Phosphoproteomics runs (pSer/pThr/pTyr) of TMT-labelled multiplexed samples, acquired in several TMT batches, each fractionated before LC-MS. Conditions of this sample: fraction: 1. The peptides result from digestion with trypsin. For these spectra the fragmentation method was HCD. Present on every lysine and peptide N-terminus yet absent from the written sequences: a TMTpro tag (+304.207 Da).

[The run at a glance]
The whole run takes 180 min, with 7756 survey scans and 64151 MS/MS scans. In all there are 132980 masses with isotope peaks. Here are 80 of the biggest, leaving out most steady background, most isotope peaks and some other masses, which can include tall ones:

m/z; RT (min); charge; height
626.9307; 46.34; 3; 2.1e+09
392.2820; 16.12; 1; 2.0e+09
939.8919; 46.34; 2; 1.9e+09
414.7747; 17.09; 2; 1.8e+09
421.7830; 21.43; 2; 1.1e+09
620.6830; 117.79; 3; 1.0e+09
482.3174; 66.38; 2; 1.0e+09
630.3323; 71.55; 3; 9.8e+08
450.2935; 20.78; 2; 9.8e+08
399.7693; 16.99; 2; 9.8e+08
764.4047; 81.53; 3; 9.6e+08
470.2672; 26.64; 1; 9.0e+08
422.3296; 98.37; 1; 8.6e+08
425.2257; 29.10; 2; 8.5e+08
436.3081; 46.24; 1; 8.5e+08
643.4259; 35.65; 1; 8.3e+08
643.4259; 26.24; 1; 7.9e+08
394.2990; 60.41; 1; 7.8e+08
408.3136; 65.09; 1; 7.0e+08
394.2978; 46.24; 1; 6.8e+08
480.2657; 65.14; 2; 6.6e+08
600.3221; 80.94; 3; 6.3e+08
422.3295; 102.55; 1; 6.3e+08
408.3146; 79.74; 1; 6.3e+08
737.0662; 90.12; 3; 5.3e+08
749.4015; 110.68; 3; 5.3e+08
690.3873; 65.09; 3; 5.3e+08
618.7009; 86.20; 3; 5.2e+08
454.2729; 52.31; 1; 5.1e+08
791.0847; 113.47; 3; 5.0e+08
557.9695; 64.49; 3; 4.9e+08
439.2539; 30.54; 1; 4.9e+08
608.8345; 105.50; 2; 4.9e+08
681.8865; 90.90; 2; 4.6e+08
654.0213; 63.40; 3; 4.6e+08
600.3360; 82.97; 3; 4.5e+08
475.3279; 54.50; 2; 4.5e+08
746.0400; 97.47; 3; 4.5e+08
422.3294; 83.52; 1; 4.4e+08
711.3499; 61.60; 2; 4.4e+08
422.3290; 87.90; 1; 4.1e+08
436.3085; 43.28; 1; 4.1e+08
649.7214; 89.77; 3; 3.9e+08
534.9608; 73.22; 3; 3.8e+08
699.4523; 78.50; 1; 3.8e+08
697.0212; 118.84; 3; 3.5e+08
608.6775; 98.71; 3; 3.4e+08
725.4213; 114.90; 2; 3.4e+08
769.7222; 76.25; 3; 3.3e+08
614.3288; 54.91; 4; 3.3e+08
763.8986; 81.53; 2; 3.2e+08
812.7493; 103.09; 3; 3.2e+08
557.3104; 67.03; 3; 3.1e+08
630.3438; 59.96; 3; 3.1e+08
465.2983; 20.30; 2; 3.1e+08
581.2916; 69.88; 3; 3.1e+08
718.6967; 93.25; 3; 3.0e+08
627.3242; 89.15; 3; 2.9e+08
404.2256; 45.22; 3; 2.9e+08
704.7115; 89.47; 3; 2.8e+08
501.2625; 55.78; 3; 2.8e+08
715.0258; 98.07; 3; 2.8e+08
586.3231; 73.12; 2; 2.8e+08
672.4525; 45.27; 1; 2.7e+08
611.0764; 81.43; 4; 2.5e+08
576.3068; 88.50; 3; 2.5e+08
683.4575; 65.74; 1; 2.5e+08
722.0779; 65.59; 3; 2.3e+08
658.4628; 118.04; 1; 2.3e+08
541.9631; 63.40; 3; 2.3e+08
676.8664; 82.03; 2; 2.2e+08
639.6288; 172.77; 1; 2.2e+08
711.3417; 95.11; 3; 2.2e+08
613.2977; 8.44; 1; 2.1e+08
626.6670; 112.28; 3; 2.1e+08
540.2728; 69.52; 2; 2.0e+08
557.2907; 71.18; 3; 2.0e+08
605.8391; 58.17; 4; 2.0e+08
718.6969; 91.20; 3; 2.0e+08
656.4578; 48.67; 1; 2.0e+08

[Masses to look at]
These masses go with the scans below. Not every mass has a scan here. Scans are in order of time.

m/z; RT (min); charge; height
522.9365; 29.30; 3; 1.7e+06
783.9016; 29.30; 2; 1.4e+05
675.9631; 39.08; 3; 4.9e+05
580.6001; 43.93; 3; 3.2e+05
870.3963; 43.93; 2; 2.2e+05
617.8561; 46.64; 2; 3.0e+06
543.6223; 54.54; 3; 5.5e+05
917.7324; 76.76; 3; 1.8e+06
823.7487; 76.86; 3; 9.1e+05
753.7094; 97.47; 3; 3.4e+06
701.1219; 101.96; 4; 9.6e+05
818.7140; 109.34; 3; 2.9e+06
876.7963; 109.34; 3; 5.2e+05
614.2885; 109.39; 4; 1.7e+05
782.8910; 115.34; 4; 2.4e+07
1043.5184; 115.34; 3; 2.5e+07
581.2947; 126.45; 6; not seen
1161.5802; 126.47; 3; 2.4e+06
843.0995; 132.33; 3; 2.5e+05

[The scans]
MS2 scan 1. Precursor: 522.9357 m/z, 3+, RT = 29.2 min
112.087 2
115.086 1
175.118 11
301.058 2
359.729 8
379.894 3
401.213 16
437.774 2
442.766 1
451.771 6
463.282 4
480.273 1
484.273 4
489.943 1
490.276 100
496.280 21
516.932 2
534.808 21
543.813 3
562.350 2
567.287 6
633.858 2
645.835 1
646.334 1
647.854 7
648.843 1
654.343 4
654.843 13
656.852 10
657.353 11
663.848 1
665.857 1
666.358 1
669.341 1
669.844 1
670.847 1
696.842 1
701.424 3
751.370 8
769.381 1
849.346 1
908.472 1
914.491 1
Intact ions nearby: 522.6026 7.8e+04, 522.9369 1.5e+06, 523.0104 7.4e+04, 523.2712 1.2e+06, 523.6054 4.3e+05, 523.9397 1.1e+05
What it could be:
1. SAVRPSPS[Phospho]PER (95%)
Fragment matches:
immonium R-NH3 112.087
y1+ 175.118
b4++ 359.729
y3+ 401.213
b6-H2O++ 442.766
b6++ 451.771
b2+ 463.282
precursor-H3PO4+++ 490.276
precursor-H2O+++ 516.932
b8-H3PO4++ 534.808
b3+ 562.350
y5-H3PO4+ 567.287
b10-H3PO4++ 647.854
b10++ 696.842
b4-NH3+ 701.424
y7-H3PO4+ 751.370
y7+ 849.346

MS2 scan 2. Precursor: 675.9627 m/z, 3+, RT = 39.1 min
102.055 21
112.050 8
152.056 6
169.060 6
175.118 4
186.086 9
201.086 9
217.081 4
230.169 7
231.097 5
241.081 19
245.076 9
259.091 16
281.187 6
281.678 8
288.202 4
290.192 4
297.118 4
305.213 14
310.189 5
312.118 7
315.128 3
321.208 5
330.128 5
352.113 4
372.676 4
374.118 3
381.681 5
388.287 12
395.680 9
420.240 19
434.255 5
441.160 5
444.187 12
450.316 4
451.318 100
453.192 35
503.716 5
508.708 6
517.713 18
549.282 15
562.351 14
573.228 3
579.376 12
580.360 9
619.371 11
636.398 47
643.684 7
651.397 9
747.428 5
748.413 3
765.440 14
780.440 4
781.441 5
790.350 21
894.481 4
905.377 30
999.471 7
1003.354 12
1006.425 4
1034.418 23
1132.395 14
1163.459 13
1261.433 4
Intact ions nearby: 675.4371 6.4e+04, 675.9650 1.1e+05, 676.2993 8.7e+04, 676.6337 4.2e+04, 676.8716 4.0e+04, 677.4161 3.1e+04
What it could be:
1. DEGS[Phospho]DDEEEGQK (99%)
Fragment matches:
immonium E 102.055
int(GQ) 186.086
int(DE-CO) 217.081
int(EE-CO) 231.097
int(EE-H2O) 241.081
int(DE) 245.076
int(EE) 259.091
y2-NH3++ 281.678
y2++ 290.192
int(EGQ-H2O) 297.118
whole tag 305.213
y3-NH3++ 310.189
int(EGQ) 315.128
int(DEE) 374.118
b1+ 420.240
y1+ 451.318
b2+ 549.282
y2-NH3+ 562.351
y2+ 579.376
y3-NH3+ 619.371
y3+ 636.398
y4-H2O+ 747.428
y4-NH3+ 748.413
y4+ 765.440
b5-H3PO4+ 790.350
y5+ 894.481
b6-H3PO4+ 905.377
b6+ 1003.354
b7-H3PO4+ 1034.418
b7+ 1132.395
b8-H3PO4+ 1163.459
b8+ 1261.433

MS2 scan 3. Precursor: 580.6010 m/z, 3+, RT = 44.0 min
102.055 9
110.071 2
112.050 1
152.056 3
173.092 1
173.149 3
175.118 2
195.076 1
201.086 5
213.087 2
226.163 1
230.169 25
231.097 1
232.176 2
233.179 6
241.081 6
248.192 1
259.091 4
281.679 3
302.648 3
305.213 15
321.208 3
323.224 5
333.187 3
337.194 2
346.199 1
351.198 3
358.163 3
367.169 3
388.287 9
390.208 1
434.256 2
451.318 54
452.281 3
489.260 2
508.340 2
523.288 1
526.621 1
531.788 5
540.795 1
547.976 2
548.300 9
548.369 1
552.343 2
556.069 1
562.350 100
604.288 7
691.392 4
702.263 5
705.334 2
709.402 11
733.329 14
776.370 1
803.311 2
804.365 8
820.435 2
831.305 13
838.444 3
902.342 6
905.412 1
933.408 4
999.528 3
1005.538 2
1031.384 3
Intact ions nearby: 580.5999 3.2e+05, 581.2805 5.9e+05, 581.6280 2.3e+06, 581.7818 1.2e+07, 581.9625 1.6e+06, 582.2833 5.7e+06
What it could be:
1. S[Phospho]DDEAEEEK (99%)
Fragment matches:
immonium E 102.055
int(EA-CO) 173.092
int(EA) 201.086
y1++ 226.163
int(EE-CO) 231.097
int(EE-H2O) 241.081
int(EE) 259.091
y2-H2O++ 281.679
whole tag 305.213
y3-H2O++ 346.199
y1+ 451.318
b2-H3PO4+ 489.260
y2-H2O+ 562.350
b3-H3PO4+ 604.288
y3-H2O+ 691.392
b3+ 702.263
y3+ 709.402
b4-H3PO4+ 733.329
a4+ 803.311
b5-H3PO4+ 804.365
y4-H2O+ 820.435
b4+ 831.305
y4+ 838.444
b5+ 902.342
b6-H3PO4+ 933.408
b6+ 1031.384

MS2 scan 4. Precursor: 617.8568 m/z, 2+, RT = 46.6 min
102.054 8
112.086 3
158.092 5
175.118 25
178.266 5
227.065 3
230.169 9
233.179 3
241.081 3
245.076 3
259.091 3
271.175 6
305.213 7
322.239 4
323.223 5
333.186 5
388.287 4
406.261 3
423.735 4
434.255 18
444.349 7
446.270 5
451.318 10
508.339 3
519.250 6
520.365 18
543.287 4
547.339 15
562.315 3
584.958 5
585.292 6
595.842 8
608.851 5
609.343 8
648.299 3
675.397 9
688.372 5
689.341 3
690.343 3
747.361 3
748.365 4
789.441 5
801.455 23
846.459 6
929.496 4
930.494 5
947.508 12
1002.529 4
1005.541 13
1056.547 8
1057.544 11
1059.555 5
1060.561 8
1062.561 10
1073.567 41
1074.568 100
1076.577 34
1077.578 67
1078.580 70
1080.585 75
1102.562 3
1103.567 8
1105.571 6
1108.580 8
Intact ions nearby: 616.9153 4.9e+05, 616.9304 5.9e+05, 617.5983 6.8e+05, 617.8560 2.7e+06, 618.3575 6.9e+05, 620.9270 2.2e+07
What it could be:
1. EIQNGTLR (99%)
Fragment matches:
immonium E 102.054
immonium R-NH3 112.086
y1-NH3+ 158.092
y1+ 175.118
y2-NH3+ 271.175
whole tag 305.213
a1+ 406.261
b1+ 434.255
y4+ 446.270
y5-NH3+ 543.287
b2+ 547.339
precursor-H2O++ 608.851
precursor-NH3++ 609.343
b3+ 675.397
y6+ 688.372
b4+ 789.441
y7+ 801.455
b5+ 846.459
b6-H2O+ 929.496
b6-H2O+ M+1 930.494
b6+ 947.508

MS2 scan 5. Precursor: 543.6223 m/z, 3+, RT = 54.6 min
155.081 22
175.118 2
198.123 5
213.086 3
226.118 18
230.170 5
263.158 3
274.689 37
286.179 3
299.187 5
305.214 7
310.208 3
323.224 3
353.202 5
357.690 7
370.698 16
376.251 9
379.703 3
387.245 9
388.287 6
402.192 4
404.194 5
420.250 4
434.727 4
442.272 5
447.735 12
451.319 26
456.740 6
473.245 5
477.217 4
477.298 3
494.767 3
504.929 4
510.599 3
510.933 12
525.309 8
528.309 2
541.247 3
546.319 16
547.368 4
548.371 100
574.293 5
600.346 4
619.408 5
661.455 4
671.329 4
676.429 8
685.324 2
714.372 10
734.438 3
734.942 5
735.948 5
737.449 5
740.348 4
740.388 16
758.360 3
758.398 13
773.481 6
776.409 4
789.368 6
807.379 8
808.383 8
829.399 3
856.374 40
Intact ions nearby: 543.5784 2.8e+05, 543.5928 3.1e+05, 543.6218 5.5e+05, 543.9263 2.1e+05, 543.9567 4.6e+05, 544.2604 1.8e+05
What it could be:
1. ATS[Phospho]PDPGAPK (98%)
Fragment matches:
int(PG) 155.081
int(PD) 213.086
int(PGA) 226.118
y2++ 274.689
whole tag 305.214
y3++ 310.208
b1+ 376.251
y5++ 387.245
y1+ 451.319
b2+ 477.298
b3-H3PO4+ 546.319
y2+ 548.371
y3+ 619.408
y4+ 676.429
b5-H3PO4+ 758.398
y5+ 773.481
b5+ 856.374

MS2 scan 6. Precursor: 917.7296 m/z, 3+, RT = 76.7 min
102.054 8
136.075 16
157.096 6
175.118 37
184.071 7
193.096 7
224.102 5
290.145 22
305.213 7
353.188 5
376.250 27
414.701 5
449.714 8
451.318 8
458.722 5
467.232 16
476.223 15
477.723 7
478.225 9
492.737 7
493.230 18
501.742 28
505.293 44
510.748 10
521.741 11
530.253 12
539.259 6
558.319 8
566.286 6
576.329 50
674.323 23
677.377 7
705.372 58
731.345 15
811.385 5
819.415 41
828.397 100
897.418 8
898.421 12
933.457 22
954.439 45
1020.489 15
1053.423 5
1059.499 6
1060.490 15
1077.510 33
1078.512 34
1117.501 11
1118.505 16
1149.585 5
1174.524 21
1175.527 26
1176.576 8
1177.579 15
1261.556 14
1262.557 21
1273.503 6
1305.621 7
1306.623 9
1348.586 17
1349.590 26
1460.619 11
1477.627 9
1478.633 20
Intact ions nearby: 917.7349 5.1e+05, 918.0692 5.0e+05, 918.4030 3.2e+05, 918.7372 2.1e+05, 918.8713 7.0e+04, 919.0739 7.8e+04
What it could be:
1. AEAENNSGVESSGYGS[Phospho]PGPTWDR (99%)
Fragment matches:
immonium E 102.054
immonium Y 136.075
int(GV) 157.096
y1+ 175.118
y2+ 290.145
whole tag 305.213
b1+ 376.250
y7++ 414.701
y3+ 476.223
y9-H3PO4++ 477.723
y9-H3PO4++ M+1 478.225
b2+ 505.293
int(PGPTW) 539.259
b3-H2O+ 558.319
b3+ 576.329
y5+ 674.323
a4+ 677.377
b4+ 705.372
y6+ 731.345
b5+ 819.415
y7+ 828.397
y8-H3PO4+ 897.418
b6+ 933.457
y9-H3PO4+ 954.439
b7+ 1020.489
b8-H2O+ 1059.499
b8-NH3+ 1060.490
b8+ 1077.510
b8+ M+1 1078.512
y10-H3PO4+ 1117.501
y11-H3PO4+ 1174.524
y11-H3PO4+ M+1 1175.527
b9+ 1176.576
y12-H3PO4+ 1261.556
b10+ 1305.621
b10+ M+1 1306.623
y13-H3PO4+ 1348.586
y13-H3PO4+ M+1 1349.590
y14-H3PO4+ 1477.627

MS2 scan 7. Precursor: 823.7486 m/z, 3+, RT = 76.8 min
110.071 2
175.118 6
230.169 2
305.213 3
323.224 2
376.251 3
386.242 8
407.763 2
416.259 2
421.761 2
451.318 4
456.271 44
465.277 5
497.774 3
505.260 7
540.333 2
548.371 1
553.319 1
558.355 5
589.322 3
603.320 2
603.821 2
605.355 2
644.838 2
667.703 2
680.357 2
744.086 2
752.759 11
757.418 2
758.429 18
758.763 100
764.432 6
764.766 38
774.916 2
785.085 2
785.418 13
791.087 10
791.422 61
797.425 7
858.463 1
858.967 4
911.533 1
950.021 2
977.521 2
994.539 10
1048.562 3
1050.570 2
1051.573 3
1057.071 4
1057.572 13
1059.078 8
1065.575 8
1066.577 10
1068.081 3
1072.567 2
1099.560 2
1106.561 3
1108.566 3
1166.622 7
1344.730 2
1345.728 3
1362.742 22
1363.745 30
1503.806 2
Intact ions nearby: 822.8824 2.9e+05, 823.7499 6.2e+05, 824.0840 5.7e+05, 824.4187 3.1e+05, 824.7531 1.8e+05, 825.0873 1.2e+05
What it could be:
1. ALS[Phospho]GRAS[Phospho]PVTAPSSGLHAAVR (98%)
Fragment matches:
immonium H 110.071
y1+ 175.118
whole tag 305.213
b1+ 376.251
b5-H3PO4++ 386.242
y4+ 416.259
b6-H3PO4++ 421.761
y10++ 497.774
b7-H3PO4++ 505.260
y5+ 553.319
b3-H3PO4+ 558.355
b9-H3PO4++ 603.320
b9-H3PO4++ M+1 603.821
precursor-H3PO4+++ 791.087
y18-H3PO4++ 858.463
y10-NH3+ 977.521
y10+ 994.539
y11+ 1065.575
b8-H3PO4+ 1106.561
y12+ 1166.622
y14-H2O+ 1344.730
y14-NH3+ 1345.728
y14+ 1362.742
y14+ M+1 1363.745

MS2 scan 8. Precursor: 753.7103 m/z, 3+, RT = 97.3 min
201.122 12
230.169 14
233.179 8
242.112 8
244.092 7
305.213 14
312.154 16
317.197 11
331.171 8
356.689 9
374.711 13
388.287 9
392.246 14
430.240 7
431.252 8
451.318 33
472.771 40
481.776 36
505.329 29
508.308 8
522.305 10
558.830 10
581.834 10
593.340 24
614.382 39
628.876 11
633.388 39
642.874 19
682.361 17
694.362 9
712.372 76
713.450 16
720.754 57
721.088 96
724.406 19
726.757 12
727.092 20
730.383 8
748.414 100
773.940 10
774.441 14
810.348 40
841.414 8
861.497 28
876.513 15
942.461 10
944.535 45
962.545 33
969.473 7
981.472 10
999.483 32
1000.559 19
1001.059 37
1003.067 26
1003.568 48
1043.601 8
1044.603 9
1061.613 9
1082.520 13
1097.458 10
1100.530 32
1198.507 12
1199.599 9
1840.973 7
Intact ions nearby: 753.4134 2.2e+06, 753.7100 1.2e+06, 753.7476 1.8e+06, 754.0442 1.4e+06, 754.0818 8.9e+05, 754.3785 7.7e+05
What it could be:
1. SIQDLTVTGTEPGQVSS[Phospho]R (98%)
Fragment matches:
int(TV) 201.122
int(QD) 244.092
whole tag 305.213
y3-H3PO4+ 331.171
y7-H3PO4++ 356.689
b1+ 392.246
y4-H3PO4+ 430.240
b2+ 505.329
b3+ 633.388
y7-H3PO4+ 712.372
b4+ 748.414
y7+ 810.348
y8-H3PO4+ 841.414
b5+ 861.497
y9-H3PO4+ 942.461
b6-H2O+ 944.535
b6+ 962.545
y10-H3PO4+ 999.483
b7-H2O+ 1043.601
b7-H2O+ M+1 1044.603
b7+ 1061.613
y10+ 1097.458
y11-H3PO4+ 1100.530
y11+ 1198.507
y12-H3PO4+ 1199.599

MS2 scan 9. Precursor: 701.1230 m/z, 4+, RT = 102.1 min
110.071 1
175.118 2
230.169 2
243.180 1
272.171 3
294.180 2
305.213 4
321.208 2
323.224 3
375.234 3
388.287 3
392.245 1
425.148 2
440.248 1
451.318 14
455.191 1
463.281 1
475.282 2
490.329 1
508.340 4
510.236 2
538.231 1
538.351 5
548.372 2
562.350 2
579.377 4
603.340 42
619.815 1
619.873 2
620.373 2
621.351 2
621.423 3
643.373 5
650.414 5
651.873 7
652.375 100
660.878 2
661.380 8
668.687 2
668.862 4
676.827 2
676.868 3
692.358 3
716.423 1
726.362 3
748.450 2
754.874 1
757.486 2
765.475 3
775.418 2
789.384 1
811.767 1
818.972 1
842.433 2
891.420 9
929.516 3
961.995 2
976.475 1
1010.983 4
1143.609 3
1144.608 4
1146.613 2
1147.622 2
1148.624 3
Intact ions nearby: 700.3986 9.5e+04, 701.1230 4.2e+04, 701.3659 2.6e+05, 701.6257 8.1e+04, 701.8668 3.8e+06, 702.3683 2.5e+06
What it could be:
1. VDNARVS[Phospho]PEVGSADVASIAQK (80%)
2. anything else (20%)
Fragment matches:
whole tag 305.213
y1+ 451.318
y2-NH3+ 562.350
y2+ 579.377
y3+ 650.414
b9++ 676.827
b10++ 726.362
b11++ 754.874
b12-H2O++ 789.384
b14-H3PO4++ 842.433
b14++ 891.420
b16++ 976.475
b17-H2O++ 1010.983

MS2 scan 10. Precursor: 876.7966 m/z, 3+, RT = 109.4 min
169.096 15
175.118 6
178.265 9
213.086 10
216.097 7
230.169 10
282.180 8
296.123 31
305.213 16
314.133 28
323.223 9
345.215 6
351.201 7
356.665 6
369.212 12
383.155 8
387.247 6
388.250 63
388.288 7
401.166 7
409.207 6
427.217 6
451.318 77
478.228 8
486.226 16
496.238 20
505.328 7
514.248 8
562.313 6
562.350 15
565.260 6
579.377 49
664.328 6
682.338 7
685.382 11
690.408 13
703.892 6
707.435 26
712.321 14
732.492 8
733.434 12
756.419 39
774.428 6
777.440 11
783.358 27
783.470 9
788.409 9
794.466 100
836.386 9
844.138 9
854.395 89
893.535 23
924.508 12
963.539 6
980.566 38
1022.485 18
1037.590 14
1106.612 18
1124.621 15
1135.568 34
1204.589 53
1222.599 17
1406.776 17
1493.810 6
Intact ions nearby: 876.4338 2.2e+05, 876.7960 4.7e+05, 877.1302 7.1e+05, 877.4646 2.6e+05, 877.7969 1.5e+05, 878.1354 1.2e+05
What it could be:
1. T[Phospho]PEAAPALSPDTLSVSQQK (99%)
Fragment matches:
int(AP) 169.096
int(PD) 213.086
int(SQ) 216.097
int(PAL) 282.180
int(PDT-H2O) 296.123
whole tag 305.213
int(PDT) 314.133
int(PALS) 369.212
int(SPDT) 401.166
int(PDTL) 427.217
y1+ 451.318
b1+ 486.226
int(PDTLS) 514.248
y2-NH3+ 562.350
y2+ 579.377
b4-H3PO4+ 685.382
y3-NH3+ 690.408
y10++ 703.892
y3+ 707.435
b3+ 712.321
b5-H3PO4+ 756.419
y4-NH3+ 777.440
b4+ 783.358
y4+ 794.466
b5-H2O+ 836.386
precursor-H3PO4+++ 844.138
b5+ 854.395
y5+ 893.535
b7-H3PO4+ 924.508
y6-NH3+ 963.539
y6+ 980.566
b7+ 1022.485
b8-H3PO4+ 1037.590
b9-H3PO4+ 1124.621
b8+ 1135.568
b9-H2O+ 1204.589
b9+ 1222.599
y10+ 1406.776
y11+ 1493.810

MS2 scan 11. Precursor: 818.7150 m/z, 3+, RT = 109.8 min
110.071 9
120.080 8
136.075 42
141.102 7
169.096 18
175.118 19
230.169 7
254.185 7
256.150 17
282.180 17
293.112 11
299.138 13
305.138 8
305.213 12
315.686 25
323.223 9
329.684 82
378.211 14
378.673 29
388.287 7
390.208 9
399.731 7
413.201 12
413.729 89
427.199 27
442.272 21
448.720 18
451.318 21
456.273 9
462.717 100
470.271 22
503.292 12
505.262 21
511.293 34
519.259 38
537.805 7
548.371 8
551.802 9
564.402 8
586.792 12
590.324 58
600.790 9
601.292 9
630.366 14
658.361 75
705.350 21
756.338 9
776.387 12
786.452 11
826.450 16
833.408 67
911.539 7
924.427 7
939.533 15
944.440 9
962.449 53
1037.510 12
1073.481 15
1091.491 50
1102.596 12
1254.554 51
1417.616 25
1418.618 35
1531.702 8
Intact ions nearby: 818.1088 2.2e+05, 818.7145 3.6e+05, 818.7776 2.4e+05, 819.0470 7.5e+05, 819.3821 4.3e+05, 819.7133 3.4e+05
What it could be:
1. HS[Phospho]FPALYYEEGADSLSQR (99%)
Fragment matches:
immonium H 110.071
immonium F 120.080
immonium Y 136.075
int(PA-CO) 141.102
int(PA) 169.096
y1+ 175.118
b2-H3PO4++ 256.150
int(PAL) 282.180
int(YE) 293.112
b2++ 305.138
whole tag 305.213
b3-H3PO4++ 329.684
b4-H3PO4++ 378.211
b3++ 378.673
y3+ 390.208
b5-H3PO4++ 413.729
b4++ 427.199
b1+ 442.272
b5++ 462.717
b6-H3PO4++ 470.271
y4+ 503.292
b2-H3PO4+ 511.293
b6++ 519.259
b7-H3PO4++ 551.802
y5+ 590.324
b7++ 600.790
b7++ M+1 601.292
b3-H3PO4+ 658.361
y6+ 705.350
b3+ 756.338
y7+ 776.387
b5-H3PO4+ 826.450
y8+ 833.408
b5+ 924.427
b6-H3PO4+ 939.533
y9-H2O+ 944.440
y9+ 962.449
b6+ 1037.510
y10-H2O+ 1073.481
y10+ 1091.491
b7-H3PO4+ 1102.596
y11+ 1254.554
y12+ 1417.616
y12+ M+1 1418.618

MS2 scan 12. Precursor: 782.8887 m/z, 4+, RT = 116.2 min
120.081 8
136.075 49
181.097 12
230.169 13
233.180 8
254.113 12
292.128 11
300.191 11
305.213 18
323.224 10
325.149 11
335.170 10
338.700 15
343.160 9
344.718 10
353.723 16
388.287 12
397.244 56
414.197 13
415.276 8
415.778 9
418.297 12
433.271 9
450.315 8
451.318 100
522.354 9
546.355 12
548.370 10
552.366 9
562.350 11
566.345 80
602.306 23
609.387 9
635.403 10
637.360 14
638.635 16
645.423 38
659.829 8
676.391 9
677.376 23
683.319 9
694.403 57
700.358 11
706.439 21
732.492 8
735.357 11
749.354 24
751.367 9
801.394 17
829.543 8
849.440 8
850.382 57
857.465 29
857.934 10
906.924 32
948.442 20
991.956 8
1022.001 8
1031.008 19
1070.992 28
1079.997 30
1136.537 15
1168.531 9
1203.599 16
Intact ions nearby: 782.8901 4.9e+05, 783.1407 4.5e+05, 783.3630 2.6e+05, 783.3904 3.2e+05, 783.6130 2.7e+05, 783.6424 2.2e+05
What it could be:
1. QGFPDRES[Phospho]PVSDLTSTGLYQDK (98%)
Fragment matches:
immonium F 120.081
immonium Y 136.075
int(YQ) 292.128
whole tag 305.213
y3-H2O++ 338.700
b1+ 433.271
y1+ 451.318
y2+ 566.345
b8-H3PO4++ 602.306
b3+ 637.360
y3-H2O+ 676.391
y3-NH3+ 677.376
y3+ 694.403
b10++ 749.354
b12-H3PO4++ 801.394
b5+ 849.440
b12++ 850.382
y4+ 857.465
b13-H3PO4++ 857.934
b13++ 906.924
b14-H2O++ 948.442
b15-H2O++ 991.956
b17-H3PO4++ 1031.008
b17-H2O++ 1070.992
b17++ 1079.997
b18++ 1136.537
b8-H3PO4+ 1203.599

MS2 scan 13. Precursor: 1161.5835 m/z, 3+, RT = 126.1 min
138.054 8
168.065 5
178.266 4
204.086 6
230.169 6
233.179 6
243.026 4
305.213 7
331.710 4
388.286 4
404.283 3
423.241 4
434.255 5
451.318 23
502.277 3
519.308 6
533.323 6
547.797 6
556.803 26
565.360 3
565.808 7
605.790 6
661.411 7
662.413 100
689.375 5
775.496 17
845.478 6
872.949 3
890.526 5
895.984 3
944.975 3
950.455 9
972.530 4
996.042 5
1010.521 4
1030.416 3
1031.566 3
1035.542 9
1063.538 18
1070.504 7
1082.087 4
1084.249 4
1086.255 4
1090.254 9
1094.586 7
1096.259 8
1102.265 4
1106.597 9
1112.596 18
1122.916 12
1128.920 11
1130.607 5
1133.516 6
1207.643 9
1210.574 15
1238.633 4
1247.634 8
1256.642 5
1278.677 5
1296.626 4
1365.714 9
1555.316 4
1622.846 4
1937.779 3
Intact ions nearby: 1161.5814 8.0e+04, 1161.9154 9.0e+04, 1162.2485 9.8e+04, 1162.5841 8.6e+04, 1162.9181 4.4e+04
What it could be:
1. EVSS[Phospho]RPSTPGLS[Phospho]VVSGISATSEDIPNK (45%)
2. EVS[Phospho]SRPSTPGLS[Phospho]VVSGISATSEDIPNK (25%)
3. EVSS[Phospho]RPST[Phospho]PGLSVVSGISATSEDIPNK (5%)
4. anything else (25%)
Same sequence; the site is what is uncertain.
Fragment matches (best match):
whole tag 305.213
y3++ 331.710
b5-H3PO4++ 423.241
b1+ 434.255
y1+ 451.318
b2+ 533.323
y2+ 565.360
b8-H3PO4++ 565.808
b8-H2O++ 605.790
y3+ 662.413
b4-H3PO4+ 689.375
y4+ 775.496
b5-H3PO4+ 845.478
y5+ 890.526
b17-H3PO4++ 1010.521
y7+ 1106.597
precursor-H3PO4+++ 1128.920
b8-H3PO4+ 1130.607
y8+ 1207.643
b8-H2O+ 1210.574
y9+ 1278.677
y10+ 1365.714
y13+ 1622.846

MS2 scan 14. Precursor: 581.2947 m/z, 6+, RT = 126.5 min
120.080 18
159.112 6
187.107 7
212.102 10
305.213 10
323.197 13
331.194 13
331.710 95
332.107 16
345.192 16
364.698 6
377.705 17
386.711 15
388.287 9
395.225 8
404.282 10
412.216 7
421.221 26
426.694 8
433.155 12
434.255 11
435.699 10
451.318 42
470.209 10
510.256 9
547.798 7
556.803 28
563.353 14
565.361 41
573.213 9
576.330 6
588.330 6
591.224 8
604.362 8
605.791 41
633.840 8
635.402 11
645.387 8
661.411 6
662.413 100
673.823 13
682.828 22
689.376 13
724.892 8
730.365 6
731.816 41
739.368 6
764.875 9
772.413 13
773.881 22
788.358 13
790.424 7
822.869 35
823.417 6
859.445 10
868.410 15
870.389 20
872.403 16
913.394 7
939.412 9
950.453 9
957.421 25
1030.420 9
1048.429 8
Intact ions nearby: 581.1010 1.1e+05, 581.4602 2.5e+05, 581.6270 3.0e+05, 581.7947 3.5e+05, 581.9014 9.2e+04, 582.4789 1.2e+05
What it could be:
1. EVSS[Phospho]RPST[Phospho]PGLSVVSGISATSEDIPNK (30%)
2. EVS[Phospho]SRPST[Phospho]PGLSVVSGISATSEDIPNK (25%)
3. EVSSRPS[Phospho]T[Phospho]PGLSVVSGISATSEDIPNK (15%)
4. EVSS[Phospho]RPS[Phospho]TPGLSVVSGISATSEDIPNK (10%)
5. anything else (20%)
Same sequence; the site is what is uncertain.
Fragment matches (best match):
int(VS-CO) 159.112
int(VS) 187.107
int(PN) 212.102
whole tag 305.213
y3-NH3++ 323.197
y3++ 331.710
int(SED) 332.107
int(TSED) 433.155
b1+ 434.255
y1+ 451.318
y2+ 565.361
b8-H3PO4++ 605.791
y3-NH3+ 645.387
y3+ 662.413
b10-H3PO4++ 682.828
b4-H3PO4+ 689.376
b10++ 731.816
b11-H3PO4++ 739.368
b11++ 788.358
b12-H2O++ 822.869
b13-H2O++ 872.403

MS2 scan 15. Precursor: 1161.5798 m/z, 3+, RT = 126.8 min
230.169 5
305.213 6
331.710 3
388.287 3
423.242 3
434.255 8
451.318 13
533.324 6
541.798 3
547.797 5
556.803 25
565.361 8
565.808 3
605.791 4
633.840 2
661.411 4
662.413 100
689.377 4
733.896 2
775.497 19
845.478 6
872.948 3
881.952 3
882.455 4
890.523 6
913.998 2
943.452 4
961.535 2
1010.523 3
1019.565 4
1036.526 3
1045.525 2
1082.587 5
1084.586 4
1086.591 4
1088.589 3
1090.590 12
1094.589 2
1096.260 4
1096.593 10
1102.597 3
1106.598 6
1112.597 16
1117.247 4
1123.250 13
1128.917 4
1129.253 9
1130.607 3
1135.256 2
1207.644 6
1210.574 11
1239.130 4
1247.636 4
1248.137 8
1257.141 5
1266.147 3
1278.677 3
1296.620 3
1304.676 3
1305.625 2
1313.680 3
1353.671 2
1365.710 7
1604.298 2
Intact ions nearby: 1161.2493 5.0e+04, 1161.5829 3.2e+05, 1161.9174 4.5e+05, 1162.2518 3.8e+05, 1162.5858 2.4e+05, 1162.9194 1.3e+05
What it could be:
1. EVSS[Phospho]RPSTPGLS[Phospho]VVSGISATSEDIPNK (25%)
2. EVS[Phospho]SRPSTPGLS[Phospho]VVSGISATSEDIPNK (25%)
3. EVSS[Phospho]RPST[Phospho]PGLSVVSGISATSEDIPNK (15%)
4. EVS[Phospho]SRPST[Phospho]PGLSVVSGISATSEDIPNK (10%)
5. anything else (25%)
Same sequence; the site is what is uncertain.
Fragment matches (best match):
whole tag 305.213
y3++ 331.710
b5-H3PO4++ 423.242
b1+ 434.255
y1+ 451.318
b2+ 533.324
y2+ 565.361
b8-H3PO4++ 565.808
b8-H2O++ 605.791
y3+ 662.413
b4-H3PO4+ 689.377
y4+ 775.497
b5-H3PO4+ 845.478
b14-H3PO4++ 881.952
b14-H3PO4++ M+1 882.455
y5+ 890.523
b5+ 943.452
b17-H3PO4++ 1010.523
y6+ 1019.565
y7-H2O+ 1088.589
y7+ 1106.598
precursor-H3PO4+++ 1128.917
precursor-H3PO4+++ M+1 1129.253
b8-H3PO4+ 1130.607
y8+ 1207.644
b8-H2O+ 1210.574
y9+ 1278.677
b23-H3PO4++ 1305.625
y10+ 1365.710

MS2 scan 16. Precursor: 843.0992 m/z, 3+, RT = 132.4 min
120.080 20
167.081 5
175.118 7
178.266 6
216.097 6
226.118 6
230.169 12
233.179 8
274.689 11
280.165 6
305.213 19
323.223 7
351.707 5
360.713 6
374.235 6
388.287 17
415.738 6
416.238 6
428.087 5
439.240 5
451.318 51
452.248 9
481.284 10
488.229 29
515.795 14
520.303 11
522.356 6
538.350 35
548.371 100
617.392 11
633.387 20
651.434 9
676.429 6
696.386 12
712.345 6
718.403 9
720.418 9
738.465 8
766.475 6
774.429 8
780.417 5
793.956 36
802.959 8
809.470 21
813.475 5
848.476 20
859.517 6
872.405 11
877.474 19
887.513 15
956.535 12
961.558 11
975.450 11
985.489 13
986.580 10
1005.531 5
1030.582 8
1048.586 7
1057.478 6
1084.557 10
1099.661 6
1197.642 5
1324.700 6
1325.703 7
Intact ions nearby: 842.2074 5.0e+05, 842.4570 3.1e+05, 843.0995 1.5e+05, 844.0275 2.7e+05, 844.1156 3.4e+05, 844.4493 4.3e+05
What it could be:
1. S[Phospho]LTEGLVLDTM[Oxidation]NDSLSK (50%)
2. SLT[Phospho]EGLVLDTM[Oxidation]NDSLSK (45%)
Same sequence; the site is what is uncertain.
Fragment matches (best match):
whole tag 305.213
y1+ 451.318
y2+ 538.350
y3+ 651.434
y4+ 738.465
b5-H3PO4+ 774.429
b5+ 872.405
b6-H3PO4+ 887.513
b6+ 985.489
b7-H3PO4+ 986.580
b7+ 1084.557
b8-H3PO4+ 1099.661
b8+ 1197.642

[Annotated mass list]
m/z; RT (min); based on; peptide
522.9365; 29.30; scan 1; SAVRPSPS[Phospho]PER
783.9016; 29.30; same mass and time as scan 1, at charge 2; SAVRPSPS[Phospho]PER
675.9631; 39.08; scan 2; DEGS[Phospho]DDEEEGQK
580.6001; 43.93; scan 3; S[Phospho]DDEAEEEK
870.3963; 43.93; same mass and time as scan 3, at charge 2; S[Phospho]DDEAEEEK
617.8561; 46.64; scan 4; EIQNGTLR
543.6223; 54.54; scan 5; ATS[Phospho]PDPGAPK
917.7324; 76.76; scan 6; AEAENNSGVESSGYGS[Phospho]PGPTWDR
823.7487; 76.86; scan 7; ALS[Phospho]GRAS[Phospho]PVTAPSSGLHAAVR
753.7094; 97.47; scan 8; SIQDLTVTGTEPGQVSS[Phospho]R
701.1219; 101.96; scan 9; VDNARVS[Phospho]PEVGSADVASIAQK (uncertain)
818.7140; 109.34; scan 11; HS[Phospho]FPALYYEEGADSLSQR
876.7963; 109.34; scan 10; T[Phospho]PEAAPALSPDTLSVSQQK
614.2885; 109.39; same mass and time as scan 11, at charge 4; HS[Phospho]FPALYYEEGADSLSQR
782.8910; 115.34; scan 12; QGFPDRES[Phospho]PVSDLTSTGLYQDK
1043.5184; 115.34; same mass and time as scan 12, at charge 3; QGFPDRES[Phospho]PVSDLTSTGLYQDK
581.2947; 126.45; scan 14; EVSS[Phospho]RPST[Phospho]PGLSVVSGISATSEDIPNK (only a guess)
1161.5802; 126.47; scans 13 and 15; EVSS[Phospho]RPSTPGLS[Phospho]VVSGISATSEDIPNK (only a guess)
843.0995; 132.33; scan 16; S[Phospho]LTEGLVLDTM[Oxidation]NDSLSK (site uncertain)